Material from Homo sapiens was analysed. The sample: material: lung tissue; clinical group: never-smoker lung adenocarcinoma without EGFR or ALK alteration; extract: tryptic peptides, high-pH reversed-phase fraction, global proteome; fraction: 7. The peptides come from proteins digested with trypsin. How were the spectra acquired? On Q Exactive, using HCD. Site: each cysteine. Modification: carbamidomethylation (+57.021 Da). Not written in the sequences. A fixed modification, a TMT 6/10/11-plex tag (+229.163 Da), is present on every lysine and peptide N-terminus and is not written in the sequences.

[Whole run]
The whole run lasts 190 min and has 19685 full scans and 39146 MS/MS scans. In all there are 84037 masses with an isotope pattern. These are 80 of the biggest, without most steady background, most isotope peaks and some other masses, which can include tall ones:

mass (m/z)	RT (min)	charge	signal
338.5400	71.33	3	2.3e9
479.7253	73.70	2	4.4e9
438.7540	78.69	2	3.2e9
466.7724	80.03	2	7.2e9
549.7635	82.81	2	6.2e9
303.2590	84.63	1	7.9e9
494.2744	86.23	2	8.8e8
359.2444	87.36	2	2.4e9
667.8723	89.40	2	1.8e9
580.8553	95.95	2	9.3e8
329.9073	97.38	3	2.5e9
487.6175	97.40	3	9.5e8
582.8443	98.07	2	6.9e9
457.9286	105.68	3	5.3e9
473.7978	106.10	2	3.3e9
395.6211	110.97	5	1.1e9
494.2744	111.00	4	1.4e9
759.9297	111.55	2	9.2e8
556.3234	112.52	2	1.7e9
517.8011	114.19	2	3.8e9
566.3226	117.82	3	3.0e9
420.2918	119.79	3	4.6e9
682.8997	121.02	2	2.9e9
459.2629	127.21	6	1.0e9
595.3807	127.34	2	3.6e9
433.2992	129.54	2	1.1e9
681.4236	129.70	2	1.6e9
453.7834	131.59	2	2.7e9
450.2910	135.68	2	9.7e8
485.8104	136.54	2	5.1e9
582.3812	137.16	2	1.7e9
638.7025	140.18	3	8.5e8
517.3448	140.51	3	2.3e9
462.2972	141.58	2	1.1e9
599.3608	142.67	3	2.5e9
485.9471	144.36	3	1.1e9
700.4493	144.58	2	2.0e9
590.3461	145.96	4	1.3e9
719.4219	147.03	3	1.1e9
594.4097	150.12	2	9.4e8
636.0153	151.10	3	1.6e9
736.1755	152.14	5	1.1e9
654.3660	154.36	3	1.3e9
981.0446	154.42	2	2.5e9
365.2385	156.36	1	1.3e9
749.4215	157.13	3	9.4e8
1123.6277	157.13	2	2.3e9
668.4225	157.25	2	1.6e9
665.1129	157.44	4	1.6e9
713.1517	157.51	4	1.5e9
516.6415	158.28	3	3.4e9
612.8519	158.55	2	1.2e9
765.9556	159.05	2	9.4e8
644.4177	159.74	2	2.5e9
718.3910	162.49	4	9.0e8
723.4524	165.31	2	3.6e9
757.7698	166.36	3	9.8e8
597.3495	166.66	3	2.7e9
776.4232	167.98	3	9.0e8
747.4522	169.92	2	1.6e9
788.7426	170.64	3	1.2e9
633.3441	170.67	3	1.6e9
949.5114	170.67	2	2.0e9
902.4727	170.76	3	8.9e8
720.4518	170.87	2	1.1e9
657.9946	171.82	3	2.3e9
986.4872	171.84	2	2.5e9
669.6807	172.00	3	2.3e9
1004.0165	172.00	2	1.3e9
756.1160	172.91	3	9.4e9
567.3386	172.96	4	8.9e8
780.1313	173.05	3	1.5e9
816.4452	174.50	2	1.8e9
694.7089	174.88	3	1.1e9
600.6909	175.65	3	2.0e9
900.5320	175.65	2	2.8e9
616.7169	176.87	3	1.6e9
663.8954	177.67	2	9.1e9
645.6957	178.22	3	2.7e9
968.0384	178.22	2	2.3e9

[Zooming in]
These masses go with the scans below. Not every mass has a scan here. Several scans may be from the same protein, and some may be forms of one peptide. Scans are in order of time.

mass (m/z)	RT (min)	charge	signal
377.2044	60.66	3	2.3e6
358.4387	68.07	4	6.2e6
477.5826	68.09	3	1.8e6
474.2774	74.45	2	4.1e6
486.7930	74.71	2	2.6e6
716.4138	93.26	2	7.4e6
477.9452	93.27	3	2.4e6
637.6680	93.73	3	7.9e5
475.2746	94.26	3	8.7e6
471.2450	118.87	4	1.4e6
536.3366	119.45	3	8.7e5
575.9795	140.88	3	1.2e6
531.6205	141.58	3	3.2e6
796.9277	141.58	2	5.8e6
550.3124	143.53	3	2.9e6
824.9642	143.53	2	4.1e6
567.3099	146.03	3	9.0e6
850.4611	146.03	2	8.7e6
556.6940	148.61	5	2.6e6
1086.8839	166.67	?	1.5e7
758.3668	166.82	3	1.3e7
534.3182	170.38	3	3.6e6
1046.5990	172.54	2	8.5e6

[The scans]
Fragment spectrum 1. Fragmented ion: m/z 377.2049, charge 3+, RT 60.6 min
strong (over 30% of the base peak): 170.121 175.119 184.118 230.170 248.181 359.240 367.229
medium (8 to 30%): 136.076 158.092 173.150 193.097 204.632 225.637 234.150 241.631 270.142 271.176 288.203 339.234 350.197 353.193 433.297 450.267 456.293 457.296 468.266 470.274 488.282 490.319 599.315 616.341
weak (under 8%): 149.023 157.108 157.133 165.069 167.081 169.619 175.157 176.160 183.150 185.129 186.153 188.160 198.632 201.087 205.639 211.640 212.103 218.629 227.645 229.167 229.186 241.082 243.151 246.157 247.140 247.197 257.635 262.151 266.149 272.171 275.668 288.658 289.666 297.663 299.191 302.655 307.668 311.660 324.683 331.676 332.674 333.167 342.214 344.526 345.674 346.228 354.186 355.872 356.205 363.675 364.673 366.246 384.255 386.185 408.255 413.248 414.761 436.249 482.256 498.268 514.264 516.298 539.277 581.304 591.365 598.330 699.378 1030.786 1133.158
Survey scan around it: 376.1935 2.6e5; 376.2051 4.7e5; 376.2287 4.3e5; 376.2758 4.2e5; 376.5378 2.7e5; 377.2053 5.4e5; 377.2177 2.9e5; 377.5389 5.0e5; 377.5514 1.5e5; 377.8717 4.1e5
Best hit: HM(ox)QEALR
Reliability: 99%
Source protein: L-amino-acid oxidase (IL4I1, Q96RQ9)
Fragment assignments: {"157.108": "y1-H2O+", "158.092": "y1-NH3+", "175.119": "y1+", "184.118": "b1++", "230.170": "cleaved tag", "257.635": "b2++", "271.176": "y2-NH3+", "288.203": "y2+", "339.234": "a1+", "342.214": "y3-NH3+", "355.872": "prec-CH4SO+++", "356.205": "prec-CH4SO+++ 13C", "359.240": "y3+", "367.229": "b1+", "386.185": "b4++", "450.267": "b2-CH4SO+", "470.274": "y4-H2O+", "488.282": "y4+", "514.264": "b2+", "598.330": "y5-H2O+", "599.315": "y5-NH3+", "616.341": "y5+", "699.378": "y6-CH4SO+"}

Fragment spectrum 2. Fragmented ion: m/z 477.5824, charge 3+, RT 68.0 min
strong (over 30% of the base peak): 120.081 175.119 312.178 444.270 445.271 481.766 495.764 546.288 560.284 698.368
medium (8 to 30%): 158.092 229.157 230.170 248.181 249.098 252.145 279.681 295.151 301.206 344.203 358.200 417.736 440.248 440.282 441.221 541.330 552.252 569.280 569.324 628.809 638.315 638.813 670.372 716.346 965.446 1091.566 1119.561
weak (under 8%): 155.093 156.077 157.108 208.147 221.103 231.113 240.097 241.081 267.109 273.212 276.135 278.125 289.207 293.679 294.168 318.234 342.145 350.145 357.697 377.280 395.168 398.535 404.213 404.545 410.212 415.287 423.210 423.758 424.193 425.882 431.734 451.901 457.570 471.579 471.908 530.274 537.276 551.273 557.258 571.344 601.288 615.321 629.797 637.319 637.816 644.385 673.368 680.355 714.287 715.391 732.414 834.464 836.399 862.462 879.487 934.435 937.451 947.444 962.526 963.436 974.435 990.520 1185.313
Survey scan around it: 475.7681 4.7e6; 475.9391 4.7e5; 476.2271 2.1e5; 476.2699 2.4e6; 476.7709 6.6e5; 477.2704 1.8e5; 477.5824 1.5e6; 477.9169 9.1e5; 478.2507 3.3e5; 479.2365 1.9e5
Best hit: AREEFQEHR
Reliability: 99%
Source protein: tRNA (adenine(58)-N(1))-methyltransferase catalytic subunit TRMT61A (TRMT61A, Q96FX7)
Fragment assignments: {"120.081": "imm F", "157.108": "y1-H2O+", "158.092": "y1-NH3+", "175.119": "y1+", "229.157": "b2++", "230.170": "cleaved tag", "249.098": "internal EH-H2O", "267.109": "internal EH", "273.212": "a1+", "276.135": "y4-H2O++", "293.679": "b3++", "294.168": "y2-H2O+", "295.151": "y2-NH3+", "301.206": "b1+", "312.178": "y2+", "358.200": "b4++", "395.168": "internal QEH", "423.210": "y3-H2O+", "424.193": "y3-NH3+", "431.734": "b5++", "440.282": "b2-NH3+", "441.221": "y3+", "471.579": "prec-H2O+++", "471.908": "prec-NH3+++", "495.764": "b6++", "551.273": "y4-H2O+", "552.252": "y4-NH3+", "557.258": "y8-NH3++", "560.284": "b7++", "569.280": "y4+", "569.324": "b3-NH3+", "628.809": "b8++", "698.368": "b4-NH3+", "715.391": "b4+", "716.346": "y5+", "834.464": "a5+", "862.462": "b5+", "962.526": "a6+", "974.435": "y7+", "990.520": "b6+", "1091.566": "a7+", "1119.561": "b7+"}

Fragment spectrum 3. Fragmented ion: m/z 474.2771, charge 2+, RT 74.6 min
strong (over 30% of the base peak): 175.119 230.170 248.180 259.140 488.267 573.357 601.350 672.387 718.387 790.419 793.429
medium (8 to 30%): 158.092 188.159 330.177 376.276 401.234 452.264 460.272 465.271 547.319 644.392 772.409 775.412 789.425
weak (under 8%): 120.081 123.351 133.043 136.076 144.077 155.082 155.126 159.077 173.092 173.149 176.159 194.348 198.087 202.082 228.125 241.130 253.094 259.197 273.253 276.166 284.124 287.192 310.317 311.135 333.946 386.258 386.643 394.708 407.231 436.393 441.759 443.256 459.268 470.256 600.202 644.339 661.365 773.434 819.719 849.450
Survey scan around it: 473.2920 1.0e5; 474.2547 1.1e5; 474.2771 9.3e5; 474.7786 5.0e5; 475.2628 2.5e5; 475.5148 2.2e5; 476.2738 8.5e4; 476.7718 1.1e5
Best hit: GNSLATR
Reliability: 85%
Source protein: Ras GTPase-activating protein 2 (RASA2, Q15283)
Fragment assignments: {"155.082": "internal AT-H2O", "158.092": "y1-NH3+", "173.092": "internal AT", "175.119": "y1+", "202.082": "internal NS", "230.170": "cleaved tag", "259.140": "y2-NH3+", "259.197": "a1+", "276.166": "y2+", "287.192": "b1+", "330.177": "y3-NH3+", "401.234": "b2+", "443.256": "y4-NH3+", "460.272": "a3+", "465.271": "prec-H2O++", "470.256": "b3-H2O+", "488.267": "b3+", "547.319": "y5+", "573.357": "a4+", "601.350": "b4+", "644.339": "y6-NH3+", "644.392": "a5+", "661.365": "y6+", "672.387": "b5+", "773.434": "b6+"}

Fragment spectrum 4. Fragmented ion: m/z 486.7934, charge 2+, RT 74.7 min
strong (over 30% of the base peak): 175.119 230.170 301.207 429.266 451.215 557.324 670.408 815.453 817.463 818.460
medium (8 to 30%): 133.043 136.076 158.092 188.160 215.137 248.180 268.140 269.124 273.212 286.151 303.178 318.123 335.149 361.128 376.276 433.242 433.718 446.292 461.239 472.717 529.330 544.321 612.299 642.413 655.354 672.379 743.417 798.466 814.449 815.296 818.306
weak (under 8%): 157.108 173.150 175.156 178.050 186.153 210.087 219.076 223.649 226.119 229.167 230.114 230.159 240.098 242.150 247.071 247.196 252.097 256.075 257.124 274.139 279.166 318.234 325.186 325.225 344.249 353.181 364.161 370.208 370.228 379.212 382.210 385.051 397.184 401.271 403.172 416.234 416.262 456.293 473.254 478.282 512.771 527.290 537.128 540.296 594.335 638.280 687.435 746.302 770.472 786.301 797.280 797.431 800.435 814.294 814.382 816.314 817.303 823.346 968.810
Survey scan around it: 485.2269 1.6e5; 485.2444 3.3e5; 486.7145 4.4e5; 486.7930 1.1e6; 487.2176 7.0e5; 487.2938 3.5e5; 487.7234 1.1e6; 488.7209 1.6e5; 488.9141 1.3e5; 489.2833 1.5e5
Best hit: AGAQLGAR
Reliability: 55%
Source protein: Hemicentin-2 (HMCN2, Q8NDA2), if the peptide is right
Fragment assignments: {"157.108": "y1-H2O+", "158.092": "y1-NH3+", "175.119": "y1+", "230.170": "cleaved tag", "242.150": "internal LGA", "257.124": "internal GAQ", "273.212": "a1+", "286.151": "y3-NH3+", "301.207": "b1+", "303.178": "y3+", "370.208": "internal GAQL", "401.271": "a3+", "416.262": "y4+", "429.266": "b3+", "478.282": "prec-NH3++", "527.290": "y5-NH3+", "529.330": "a4+", "540.296": "b4-NH3+", "544.321": "y5+", "557.324": "b4+", "642.413": "a5+", "655.354": "y7-NH3+", "670.408": "b5+", "672.379": "y7+", "770.472": "a7+", "798.466": "b7+"}

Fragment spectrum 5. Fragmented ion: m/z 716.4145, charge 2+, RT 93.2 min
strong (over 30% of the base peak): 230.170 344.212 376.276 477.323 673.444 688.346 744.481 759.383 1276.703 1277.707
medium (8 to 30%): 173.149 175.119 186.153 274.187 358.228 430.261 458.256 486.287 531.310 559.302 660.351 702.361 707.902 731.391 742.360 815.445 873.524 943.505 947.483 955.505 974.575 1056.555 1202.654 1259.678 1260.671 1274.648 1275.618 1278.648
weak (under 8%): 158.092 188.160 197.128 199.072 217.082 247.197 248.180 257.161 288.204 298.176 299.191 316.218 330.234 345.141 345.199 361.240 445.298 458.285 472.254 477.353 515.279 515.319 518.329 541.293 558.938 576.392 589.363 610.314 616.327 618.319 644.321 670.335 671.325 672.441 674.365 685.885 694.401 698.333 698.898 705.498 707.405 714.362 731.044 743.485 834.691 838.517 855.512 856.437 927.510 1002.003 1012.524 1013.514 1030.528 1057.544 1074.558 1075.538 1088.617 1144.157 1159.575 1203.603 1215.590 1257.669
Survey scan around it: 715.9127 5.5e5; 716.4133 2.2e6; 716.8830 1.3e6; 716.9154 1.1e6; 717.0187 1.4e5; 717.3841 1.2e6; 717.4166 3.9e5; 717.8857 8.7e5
Best hit: NNTEAPVTK
Reliability: 99%
Source protein: a variant or close relative of Sodium-dependent phosphate transport protein 2B (SLC34A2, O95436)
Fragment assignments: {"197.128": "internal PV", "230.170": "cleaved tag", "298.176": "internal PVT", "316.218": "a1+", "344.212": "b1+", "345.141": "internal NTE", "376.276": "y1+", "430.261": "a2+", "458.256": "b2+", "477.323": "y2+", "531.310": "a3+", "541.293": "b3-H2O+", "559.302": "b3+", "576.392": "y3+", "660.351": "a4+", "670.335": "b4-H2O+", "671.325": "b4-NH3+", "673.444": "y4+", "688.346": "b4+", "707.405": "prec-H2O++", "707.902": "prec-NH3++", "731.391": "a5+", "742.360": "b5-NH3+", "744.481": "y5+", "759.383": "b5+", "855.512": "y6-H2O+", "856.437": "b6+", "873.524": "y6+", "927.510": "a7+", "955.505": "b7+", "974.575": "y7+", "1056.555": "b8+", "1088.617": "y8+"}

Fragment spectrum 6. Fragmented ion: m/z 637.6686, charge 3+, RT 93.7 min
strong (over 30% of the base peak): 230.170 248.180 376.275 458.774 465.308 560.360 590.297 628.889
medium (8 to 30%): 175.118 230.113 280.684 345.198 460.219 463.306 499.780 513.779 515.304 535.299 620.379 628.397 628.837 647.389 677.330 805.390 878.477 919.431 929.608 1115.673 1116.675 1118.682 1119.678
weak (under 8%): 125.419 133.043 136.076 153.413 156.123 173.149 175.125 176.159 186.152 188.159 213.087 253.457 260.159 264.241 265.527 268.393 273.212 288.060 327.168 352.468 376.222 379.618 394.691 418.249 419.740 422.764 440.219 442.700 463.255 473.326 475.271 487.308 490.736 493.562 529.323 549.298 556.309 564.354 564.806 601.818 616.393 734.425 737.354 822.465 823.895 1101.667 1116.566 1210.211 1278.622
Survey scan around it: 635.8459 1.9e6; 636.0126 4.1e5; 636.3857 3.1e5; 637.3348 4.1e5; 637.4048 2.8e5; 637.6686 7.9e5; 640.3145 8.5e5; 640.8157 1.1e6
Best hit: STGDSQNLGSSSPSK isolated at M+1
Reliability: 99%
Source protein: Growth arrest-specific protein 7 (GAS7, O60861)
Fragment assignments: {"230.170": "cleaved tag", "280.684": "y3++", "376.275": "y1+", "418.249": "b2+", "463.306": "y2+", "475.271": "b3+", "560.360": "y3+", "590.297": "b4+", "647.389": "y4+", "677.330": "b5+", "734.425": "y5+", "805.390": "b6+", "878.477": "y7+", "919.431": "b7+"}

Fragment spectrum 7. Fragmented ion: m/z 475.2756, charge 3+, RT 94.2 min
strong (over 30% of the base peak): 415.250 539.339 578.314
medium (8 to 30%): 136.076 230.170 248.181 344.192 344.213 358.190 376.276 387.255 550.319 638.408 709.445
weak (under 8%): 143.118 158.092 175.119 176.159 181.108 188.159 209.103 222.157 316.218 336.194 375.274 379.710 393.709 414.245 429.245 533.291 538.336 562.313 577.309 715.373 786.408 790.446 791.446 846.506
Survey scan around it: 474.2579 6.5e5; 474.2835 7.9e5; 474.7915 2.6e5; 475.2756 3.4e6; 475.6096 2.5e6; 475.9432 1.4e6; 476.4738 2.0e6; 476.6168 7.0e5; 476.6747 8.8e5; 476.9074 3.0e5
Best hit: NAYHAVYK
Reliability: 99%
Source protein: Nck-associated protein 1 (NCKAP1, Q9Y2A7)
Fragment assignments: {"136.076": "imm Y", "181.108": "internal HA-CO", "209.103": "internal HA", "230.170": "cleaved tag", "316.218": "a1+", "344.213": "b1+", "358.190": "b4++", "376.276": "y1+", "387.255": "a2+", "393.709": "b5++", "415.250": "b2+", "539.339": "y2+", "550.319": "a3+", "578.314": "b3+", "638.408": "y3+", "709.445": "y4+", "715.373": "b4+", "786.408": "b5+", "846.506": "y5+"}

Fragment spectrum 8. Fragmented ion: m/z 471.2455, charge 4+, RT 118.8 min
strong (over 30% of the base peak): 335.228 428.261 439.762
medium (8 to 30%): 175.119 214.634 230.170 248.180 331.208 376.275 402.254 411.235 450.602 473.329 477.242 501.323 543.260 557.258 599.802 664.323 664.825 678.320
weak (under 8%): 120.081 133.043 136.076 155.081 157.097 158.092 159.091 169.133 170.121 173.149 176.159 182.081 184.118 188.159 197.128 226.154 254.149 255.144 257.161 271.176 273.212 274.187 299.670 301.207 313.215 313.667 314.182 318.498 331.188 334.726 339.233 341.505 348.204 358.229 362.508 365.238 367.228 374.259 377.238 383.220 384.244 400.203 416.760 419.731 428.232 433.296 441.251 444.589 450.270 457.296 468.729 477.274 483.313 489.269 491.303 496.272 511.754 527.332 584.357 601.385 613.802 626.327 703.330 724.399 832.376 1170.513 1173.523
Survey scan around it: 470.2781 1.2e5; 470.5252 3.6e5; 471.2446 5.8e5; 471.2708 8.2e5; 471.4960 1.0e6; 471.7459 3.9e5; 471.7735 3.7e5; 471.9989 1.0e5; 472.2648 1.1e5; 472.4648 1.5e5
Best hit: HEWRDCIEVPGVR
Reliability: 99%
Source protein: VIP36-like protein (LMAN2L, Q9H0V9)
Fragment assignments: {"133.043": "imm C(cam)", "158.092": "y1-NH3+", "159.091": "imm W", "175.119": "y1+", "184.118": "b1++", "214.634": "y4++", "230.170": "cleaved tag", "254.149": "internal VPG", "257.161": "y2-NH3+", "274.187": "y2+", "314.182": "y3-NH3+", "318.498": "b5+++", "331.208": "y3+", "339.233": "a1+", "367.228": "b1+", "411.235": "y4-NH3+", "419.731": "b4++", "428.261": "y4+", "468.729": "b5-NH3++", "477.242": "b5++", "496.272": "b2+", "527.332": "y5+", "557.258": "b6++", "613.802": "b7++", "678.320": "b8++"}

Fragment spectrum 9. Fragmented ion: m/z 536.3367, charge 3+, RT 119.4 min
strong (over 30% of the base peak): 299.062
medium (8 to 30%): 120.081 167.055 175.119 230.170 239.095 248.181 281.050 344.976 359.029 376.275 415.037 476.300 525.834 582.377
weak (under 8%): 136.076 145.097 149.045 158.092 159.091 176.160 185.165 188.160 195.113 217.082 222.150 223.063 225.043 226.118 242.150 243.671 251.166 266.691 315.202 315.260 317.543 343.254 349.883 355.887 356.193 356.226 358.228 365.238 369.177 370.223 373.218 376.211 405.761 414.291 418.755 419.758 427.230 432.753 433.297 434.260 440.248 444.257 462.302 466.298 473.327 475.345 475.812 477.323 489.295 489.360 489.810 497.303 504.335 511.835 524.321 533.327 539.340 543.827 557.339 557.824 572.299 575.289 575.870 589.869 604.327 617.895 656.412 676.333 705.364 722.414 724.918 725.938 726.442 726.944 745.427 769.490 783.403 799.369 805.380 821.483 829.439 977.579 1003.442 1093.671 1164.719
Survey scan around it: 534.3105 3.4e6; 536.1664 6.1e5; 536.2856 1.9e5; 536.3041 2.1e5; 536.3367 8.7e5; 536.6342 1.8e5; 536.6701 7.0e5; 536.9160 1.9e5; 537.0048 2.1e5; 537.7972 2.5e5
Best hit: GRAPQVLVLAPTR
Reliability: 99%
Source protein: Nucleolar RNA helicase 2 (DDX21, Q9NR30)
Fragment assignments: {"158.092": "y1-NH3+", "175.119": "y1+", "222.150": "b2++", "230.170": "cleaved tag", "356.193": "y3-NH3+", "370.223": "b5++", "373.218": "y3+", "419.758": "b6++", "427.230": "y4-NH3+", "444.257": "y4+", "476.300": "b7++", "489.810": "y9-H2O++", "497.303": "b3-NH3+", "525.834": "b8++", "557.339": "y5+", "582.377": "b9++", "617.895": "b10++", "656.412": "y6+", "722.414": "b5-NH3+", "769.490": "y7+", "821.483": "b6-NH3+", "1093.671": "y10+", "1164.719": "y11+"}

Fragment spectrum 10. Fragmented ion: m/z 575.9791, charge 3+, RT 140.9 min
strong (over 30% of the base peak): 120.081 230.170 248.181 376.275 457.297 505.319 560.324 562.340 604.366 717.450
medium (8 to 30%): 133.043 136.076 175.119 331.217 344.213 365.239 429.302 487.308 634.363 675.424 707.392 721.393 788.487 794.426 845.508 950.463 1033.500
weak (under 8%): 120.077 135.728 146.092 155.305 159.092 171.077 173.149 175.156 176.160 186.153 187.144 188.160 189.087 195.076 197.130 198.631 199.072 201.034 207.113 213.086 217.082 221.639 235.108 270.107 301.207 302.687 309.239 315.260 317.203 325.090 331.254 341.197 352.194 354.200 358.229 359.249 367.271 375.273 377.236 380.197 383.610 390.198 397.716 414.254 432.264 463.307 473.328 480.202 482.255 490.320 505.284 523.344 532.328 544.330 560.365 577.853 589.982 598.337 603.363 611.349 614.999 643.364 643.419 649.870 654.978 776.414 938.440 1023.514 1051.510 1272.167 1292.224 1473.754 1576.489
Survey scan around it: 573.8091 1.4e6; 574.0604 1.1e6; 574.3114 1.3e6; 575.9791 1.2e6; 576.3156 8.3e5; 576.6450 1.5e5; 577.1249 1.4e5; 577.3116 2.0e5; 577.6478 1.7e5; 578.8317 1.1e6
Best hit: NIFIAGCSEEK
Reliability: 99%
Source protein: Granule associated Rac and RHOG effector protein 1 (GARRE1, O15063)
Fragment assignments: {"120.081": "imm F", "133.043": "imm C(cam)", "189.087": "internal SE-CO", "199.072": "internal SE-H2O", "217.082": "internal SE", "230.170": "cleaved tag", "344.213": "b1+", "352.194": "y4-H2O++", "359.249": "y1-NH3+", "376.275": "y1+", "429.302": "a2+", "457.297": "b2+", "487.308": "y2-H2O+", "505.319": "y2+", "604.366": "b3+", "634.363": "y3+", "717.450": "b4+", "721.393": "y4+", "788.487": "b5+", "845.508": "b6+", "938.440": "y6+"}

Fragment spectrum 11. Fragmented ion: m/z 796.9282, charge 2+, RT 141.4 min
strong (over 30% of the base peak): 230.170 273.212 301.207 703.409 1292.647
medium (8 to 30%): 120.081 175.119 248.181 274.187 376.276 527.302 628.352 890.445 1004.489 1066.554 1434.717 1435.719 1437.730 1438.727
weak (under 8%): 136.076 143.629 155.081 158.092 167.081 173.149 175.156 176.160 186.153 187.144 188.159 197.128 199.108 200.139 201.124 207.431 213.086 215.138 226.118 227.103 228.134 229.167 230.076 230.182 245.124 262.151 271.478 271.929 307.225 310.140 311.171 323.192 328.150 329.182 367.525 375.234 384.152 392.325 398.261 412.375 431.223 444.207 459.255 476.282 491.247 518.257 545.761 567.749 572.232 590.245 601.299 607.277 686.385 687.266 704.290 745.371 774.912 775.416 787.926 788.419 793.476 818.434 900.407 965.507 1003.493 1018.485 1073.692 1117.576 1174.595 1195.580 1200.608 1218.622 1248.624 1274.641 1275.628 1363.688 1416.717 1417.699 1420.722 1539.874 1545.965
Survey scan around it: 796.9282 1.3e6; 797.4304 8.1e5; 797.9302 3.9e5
Best hit: APETFDNITISR
Reliability: 99%
Source protein: Sodium-dependent phosphate transport protein 2B (SLC34A2, O95436)
Fragment assignments: {"120.081": "imm F", "158.092": "y1-NH3+", "175.119": "y1+", "187.144": "internal IT-CO", "197.128": "internal IT-H2O", "199.108": "internal PE-CO", "200.139": "internal NI-CO", "201.124": "internal IS", "215.138": "internal IT", "227.103": "internal PE", "228.134": "internal NI", "230.076": "internal DN", "230.170": "cleaved tag", "245.124": "y2-NH3+", "262.151": "y2+", "273.212": "a1+", "301.207": "b1+", "310.140": "internal PET-H2O", "311.171": "internal NIT-H2O", "328.150": "internal PET", "329.182": "internal NIT", "375.234": "y3+", "398.261": "b2+", "444.207": "internal DNIT", "459.255": "y4-NH3+", "476.282": "y4+", "527.302": "b3+", "590.245": "internal PETFD", "628.352": "b4+", "686.385": "y6-NH3+", "703.409": "y6+", "704.290": "internal PETFDN", "775.416": "b5+", "787.926": "prec-H2O++", "788.419": "prec-NH3++", "818.434": "y7+", "890.445": "b6+", "965.507": "y8+", "1004.489": "b7+", "1066.554": "y9+", "1117.576": "b8+", "1200.608": "b9-H2O+", "1218.622": "b9+", "1274.641": "y11-H2O+", "1275.628": "y11-NH3+", "1292.647": "y11+"}

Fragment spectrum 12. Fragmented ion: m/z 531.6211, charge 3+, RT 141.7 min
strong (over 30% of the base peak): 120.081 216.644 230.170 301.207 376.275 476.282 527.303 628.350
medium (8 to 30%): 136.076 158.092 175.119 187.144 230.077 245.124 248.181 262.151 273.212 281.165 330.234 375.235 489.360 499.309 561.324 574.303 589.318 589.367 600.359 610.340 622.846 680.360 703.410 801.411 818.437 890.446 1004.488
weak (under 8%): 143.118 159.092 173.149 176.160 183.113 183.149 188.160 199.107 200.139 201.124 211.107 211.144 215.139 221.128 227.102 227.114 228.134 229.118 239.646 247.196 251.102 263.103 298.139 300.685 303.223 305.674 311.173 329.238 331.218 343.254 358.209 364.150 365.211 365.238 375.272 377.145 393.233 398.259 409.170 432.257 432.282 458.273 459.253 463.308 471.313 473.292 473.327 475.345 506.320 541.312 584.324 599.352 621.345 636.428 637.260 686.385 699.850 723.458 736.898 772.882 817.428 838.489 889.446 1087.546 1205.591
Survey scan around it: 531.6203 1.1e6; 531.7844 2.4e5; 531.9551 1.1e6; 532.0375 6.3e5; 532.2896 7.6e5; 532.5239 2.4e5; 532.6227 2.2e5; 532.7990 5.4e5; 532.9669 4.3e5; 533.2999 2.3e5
Same neutral mass as scan 11, at another charge and at about the same time. The peaks in common include scan 11's b6+, b7+, y1+, y2+, y3+, y4+, y6+ and y7+.
Best hit: APETFDNITISR
Reliability: 99%
Source protein: Sodium-dependent phosphate transport protein 2B (SLC34A2, O95436)
Fragment assignments: {"120.081": "imm F", "158.092": "y1-NH3+", "175.119": "y1+", "183.113": "internal IS-H2O", "187.144": "internal IT-CO", "199.107": "internal PE-CO", "200.139": "internal NI-CO", "201.124": "internal IS", "215.139": "internal IT", "227.102": "internal PE", "228.134": "internal NI", "230.077": "internal DN", "230.170": "cleaved tag", "245.124": "y2-NH3+", "262.151": "y2+", "263.103": "internal FD", "273.212": "a1+", "301.207": "b1+", "358.209": "y3-NH3+", "364.150": "internal TFD", "375.235": "y3+", "377.145": "internal FDN", "398.259": "b2+", "458.273": "y4-H2O+", "459.253": "y4-NH3+", "476.282": "y4+", "499.309": "a3+", "527.303": "b3+", "589.367": "y5+", "600.359": "a4+", "610.340": "b4-H2O+", "628.350": "b4+", "686.385": "y6-NH3+", "703.410": "y6+", "801.411": "y7-NH3+", "818.437": "y7+", "890.446": "b6+", "1004.488": "b7+"}

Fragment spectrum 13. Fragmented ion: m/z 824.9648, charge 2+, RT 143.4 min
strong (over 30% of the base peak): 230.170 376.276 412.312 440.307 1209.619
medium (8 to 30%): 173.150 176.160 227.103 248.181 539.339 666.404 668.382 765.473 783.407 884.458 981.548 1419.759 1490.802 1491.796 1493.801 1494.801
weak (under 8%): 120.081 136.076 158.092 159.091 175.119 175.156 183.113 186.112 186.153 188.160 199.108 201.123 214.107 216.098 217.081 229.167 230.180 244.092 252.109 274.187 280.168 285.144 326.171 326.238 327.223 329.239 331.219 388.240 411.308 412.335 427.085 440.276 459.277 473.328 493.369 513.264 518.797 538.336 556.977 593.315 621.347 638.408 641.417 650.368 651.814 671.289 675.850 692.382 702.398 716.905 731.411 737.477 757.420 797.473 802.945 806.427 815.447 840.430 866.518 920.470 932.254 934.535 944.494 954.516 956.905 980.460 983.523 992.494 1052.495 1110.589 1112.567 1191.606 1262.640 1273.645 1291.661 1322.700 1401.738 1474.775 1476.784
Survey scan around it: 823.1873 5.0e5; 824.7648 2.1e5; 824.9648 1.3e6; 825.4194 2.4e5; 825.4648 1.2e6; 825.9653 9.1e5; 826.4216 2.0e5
Best hit: PLPEVTDEYK
Reliability: 99%
Source protein: Lupus La protein (SSB, P05455)
Fragment assignments: {"136.076": "imm Y", "183.113": "internal VT-H2O", "199.108": "internal PE-CO", "201.123": "internal VT", "217.081": "internal TD", "227.103": "internal PE", "230.170": "cleaved tag", "326.171": "internal PEV", "327.223": "b1+", "376.276": "y1+", "412.312": "a2+", "440.307": "b2+", "539.339": "y2+", "638.408": "a4+", "650.368": "y3-H2O+", "666.404": "b4+", "668.382": "y3+", "671.289": "internal PEVTDE", "737.477": "a5+", "765.473": "b5+", "783.407": "y4+", "866.518": "b6+", "884.458": "y5+", "981.548": "b7+", "983.523": "y6+", "1110.589": "b8+", "1112.567": "y7+", "1191.606": "y8-H2O+", "1209.619": "y8+", "1273.645": "b9+", "1322.700": "y9+"}

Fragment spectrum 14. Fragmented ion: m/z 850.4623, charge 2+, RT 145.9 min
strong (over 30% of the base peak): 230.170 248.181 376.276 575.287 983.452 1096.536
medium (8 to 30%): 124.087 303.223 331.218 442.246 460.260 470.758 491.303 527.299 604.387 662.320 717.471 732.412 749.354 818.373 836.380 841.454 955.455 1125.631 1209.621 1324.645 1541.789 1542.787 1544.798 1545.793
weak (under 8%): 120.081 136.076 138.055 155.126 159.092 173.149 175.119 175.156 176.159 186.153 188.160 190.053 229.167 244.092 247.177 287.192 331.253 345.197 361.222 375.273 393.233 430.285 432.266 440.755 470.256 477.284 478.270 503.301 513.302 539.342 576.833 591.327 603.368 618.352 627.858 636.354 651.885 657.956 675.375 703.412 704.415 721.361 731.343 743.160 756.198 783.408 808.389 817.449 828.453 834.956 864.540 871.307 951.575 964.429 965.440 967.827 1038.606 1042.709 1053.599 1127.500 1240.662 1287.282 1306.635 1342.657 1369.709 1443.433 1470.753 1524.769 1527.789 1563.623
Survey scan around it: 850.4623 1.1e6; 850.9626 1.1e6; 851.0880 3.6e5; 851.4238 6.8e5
Best hit: TEDSSSFLIDK
Reliability: 99%
Source protein: Thyroxine-binding globulin (SERPINA7, P05543)
Fragment assignments: {"120.081": "imm F", "230.170": "cleaved tag", "303.223": "a1+", "331.218": "b1+", "376.276": "y1+", "432.266": "a2+", "442.246": "b2-H2O+", "460.260": "b2+", "491.303": "y2+", "575.287": "b3+", "604.387": "y3+", "662.320": "b4+", "717.471": "y4+", "721.361": "a5+", "731.343": "b5-H2O+", "749.354": "b5+", "808.389": "a6+", "818.373": "b6-H2O+", "836.380": "b6+", "841.454": "prec-H2O++", "864.540": "y5+", "951.575": "y6+", "955.455": "a7+", "965.440": "b7-H2O+", "983.452": "b7+", "1038.606": "y7+", "1096.536": "b8+", "1125.631": "y8+", "1209.621": "b9+", "1240.662": "y9+", "1306.635": "b10-H2O+", "1324.645": "b10+", "1369.709": "y10+"}

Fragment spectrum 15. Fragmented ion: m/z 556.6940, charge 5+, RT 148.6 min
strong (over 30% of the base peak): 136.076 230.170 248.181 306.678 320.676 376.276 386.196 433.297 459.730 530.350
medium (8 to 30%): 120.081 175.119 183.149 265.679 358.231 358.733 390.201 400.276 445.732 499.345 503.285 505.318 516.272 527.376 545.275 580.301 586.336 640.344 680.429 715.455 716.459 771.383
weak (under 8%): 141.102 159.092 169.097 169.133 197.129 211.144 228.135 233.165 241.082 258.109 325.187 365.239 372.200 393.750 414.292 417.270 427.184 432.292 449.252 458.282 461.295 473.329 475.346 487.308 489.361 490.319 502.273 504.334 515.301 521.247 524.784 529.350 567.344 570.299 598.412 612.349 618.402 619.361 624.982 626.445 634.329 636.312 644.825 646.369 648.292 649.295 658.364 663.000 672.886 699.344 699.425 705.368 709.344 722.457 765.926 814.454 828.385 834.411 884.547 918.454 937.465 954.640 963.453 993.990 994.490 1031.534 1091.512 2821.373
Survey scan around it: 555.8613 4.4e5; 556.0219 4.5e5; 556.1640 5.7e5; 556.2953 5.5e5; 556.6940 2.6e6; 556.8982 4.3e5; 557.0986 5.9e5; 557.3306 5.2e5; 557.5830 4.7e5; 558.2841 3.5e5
Best hit: CLHMFLQEEAIDRNYVPGK isolated at M+1
Reliability: 65%
Close rivals: CLHMFLQEEAIDRN(deam)YVPGK [35%]
Source protein: Sorting nexin-12 (SNX12, Q9UMY4)
Fragment assignments (top candidate): {"120.081": "imm F", "136.076": "imm Y", "169.133": "internal VP-CO", "197.129": "internal VP", "230.170": "cleaved tag", "258.109": "internal QE", "265.679": "y3++", "320.676": "b3++", "376.276": "y1+", "386.196": "b4++", "390.201": "b1+", "433.297": "y2+", "459.730": "b5++", "503.285": "b2+", "516.272": "b6++", "530.350": "y3+", "580.301": "b7++", "612.349": "a3+", "624.982": "b13+++", "636.312": "b8-NH3++", "640.344": "b3+", "644.825": "b8++", "663.000": "b14+++", "709.344": "b9++", "771.383": "b4+", "918.454": "b5+", "993.990": "b14++", "994.490": "b14++ 13C", "1031.534": "b6+"}

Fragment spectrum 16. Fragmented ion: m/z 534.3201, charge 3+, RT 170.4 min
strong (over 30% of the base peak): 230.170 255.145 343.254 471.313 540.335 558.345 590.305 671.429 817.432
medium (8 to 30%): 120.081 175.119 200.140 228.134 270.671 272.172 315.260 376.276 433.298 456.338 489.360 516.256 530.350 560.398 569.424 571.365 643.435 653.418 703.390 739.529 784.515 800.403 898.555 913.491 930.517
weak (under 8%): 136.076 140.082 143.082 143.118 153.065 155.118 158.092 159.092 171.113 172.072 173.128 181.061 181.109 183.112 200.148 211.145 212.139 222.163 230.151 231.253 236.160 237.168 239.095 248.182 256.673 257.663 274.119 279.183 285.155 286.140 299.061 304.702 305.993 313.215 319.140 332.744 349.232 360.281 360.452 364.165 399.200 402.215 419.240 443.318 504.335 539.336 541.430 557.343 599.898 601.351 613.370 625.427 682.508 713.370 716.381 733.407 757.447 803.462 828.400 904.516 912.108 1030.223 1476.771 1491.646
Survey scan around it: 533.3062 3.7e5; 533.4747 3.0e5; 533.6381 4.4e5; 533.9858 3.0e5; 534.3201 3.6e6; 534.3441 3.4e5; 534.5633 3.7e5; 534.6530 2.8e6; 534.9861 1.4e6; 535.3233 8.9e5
Best hit: LQSILNIGNFPR
Reliability: 90%
Source protein: Granule associated Rac and RHOG effector protein 1 (GARRE1, O15063)
Fragment assignments: {"120.081": "imm F", "143.118": "internal IG-CO", "158.092": "y1-NH3+", "171.113": "internal IG", "172.072": "internal GN", "175.119": "y1+", "200.140": "internal LN-CO", "228.134": "internal LN", "230.170": "cleaved tag", "255.145": "y2-NH3+", "272.172": "y2+", "285.155": "internal NIG", "315.260": "a1+", "319.140": "internal GNF", "343.254": "b1+", "399.200": "internal NIGN", "402.215": "y3-NH3+", "419.240": "y3+", "443.318": "a2+", "471.313": "b2+", "516.256": "y4-NH3+", "530.350": "a3+", "540.335": "b3-H2O+", "558.345": "b3+", "590.305": "y5+", "643.435": "a4+", "653.418": "b4-H2O+", "671.429": "b4+", "703.390": "y6+", "784.515": "b5+", "800.403": "y7-NH3+", "817.432": "y7+", "898.555": "b6+", "913.491": "y8-NH3+", "930.517": "y8+"}

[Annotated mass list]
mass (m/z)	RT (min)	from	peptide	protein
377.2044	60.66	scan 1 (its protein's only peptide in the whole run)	HM(ox)QEALR	IL4I1 (rests on one peptide)
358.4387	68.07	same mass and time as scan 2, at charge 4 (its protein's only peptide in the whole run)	AREEFQEHR	TRMT61A (rests on one peptide)
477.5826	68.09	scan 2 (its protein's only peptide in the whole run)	AREEFQEHR	TRMT61A (rests on one peptide)
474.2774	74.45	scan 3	GNSLATR	RASA2
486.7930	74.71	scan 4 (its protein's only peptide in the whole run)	AGAQLGAR (uncertain)	HMCN2, if the peptide is right (rests on one peptide)
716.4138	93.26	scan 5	NNTEAPVTK	a variant or close relative of SLC34A2
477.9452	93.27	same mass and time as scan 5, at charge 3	NNTEAPVTK	a variant or close relative of SLC34A2
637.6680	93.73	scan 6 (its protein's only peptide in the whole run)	STGDSQNLGSSSPSK isolated at M+1	GAS7 (rests on one peptide)
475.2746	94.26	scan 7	NAYHAVYK	NCKAP1
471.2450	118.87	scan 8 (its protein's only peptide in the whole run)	HEWRDCIEVPGVR	LMAN2L (rests on one peptide)
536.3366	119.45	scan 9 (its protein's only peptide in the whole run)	GRAPQVLVLAPTR	DDX21 (rests on one peptide)
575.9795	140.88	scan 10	NIFIAGCSEEK	GARRE1
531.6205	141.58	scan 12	APETFDNITISR	SLC34A2
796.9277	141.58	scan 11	APETFDNITISR	SLC34A2
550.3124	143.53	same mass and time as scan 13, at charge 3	PLPEVTDEYK	SSB
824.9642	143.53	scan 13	PLPEVTDEYK	SSB
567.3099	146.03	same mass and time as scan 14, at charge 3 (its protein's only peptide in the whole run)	TEDSSSFLIDK	SERPINA7 (rests on one peptide)
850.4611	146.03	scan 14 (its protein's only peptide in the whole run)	TEDSSSFLIDK	SERPINA7 (rests on one peptide)
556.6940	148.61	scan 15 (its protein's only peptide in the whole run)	CLHMFLQEEAIDRNYVPGK isolated at M+1 (uncertain)	SNX12 (rests on one peptide)
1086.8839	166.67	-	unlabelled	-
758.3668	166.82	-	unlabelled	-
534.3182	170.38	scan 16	LQSILNIGNFPR	GARRE1
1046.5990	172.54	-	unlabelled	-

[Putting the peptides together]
- Scans 5, 11 and 12: 2 peptides of Sodium-dependent phosphate transport protein 2B (SLC34A2, O95436) or of its close relatives.
- Scans 10 and 16: 2 peptides of Granule associated Rac and RHOG effector protein 1 (GARRE1, O15063). These scans cover residues 567-577 and 588-599 of its 1070 residues.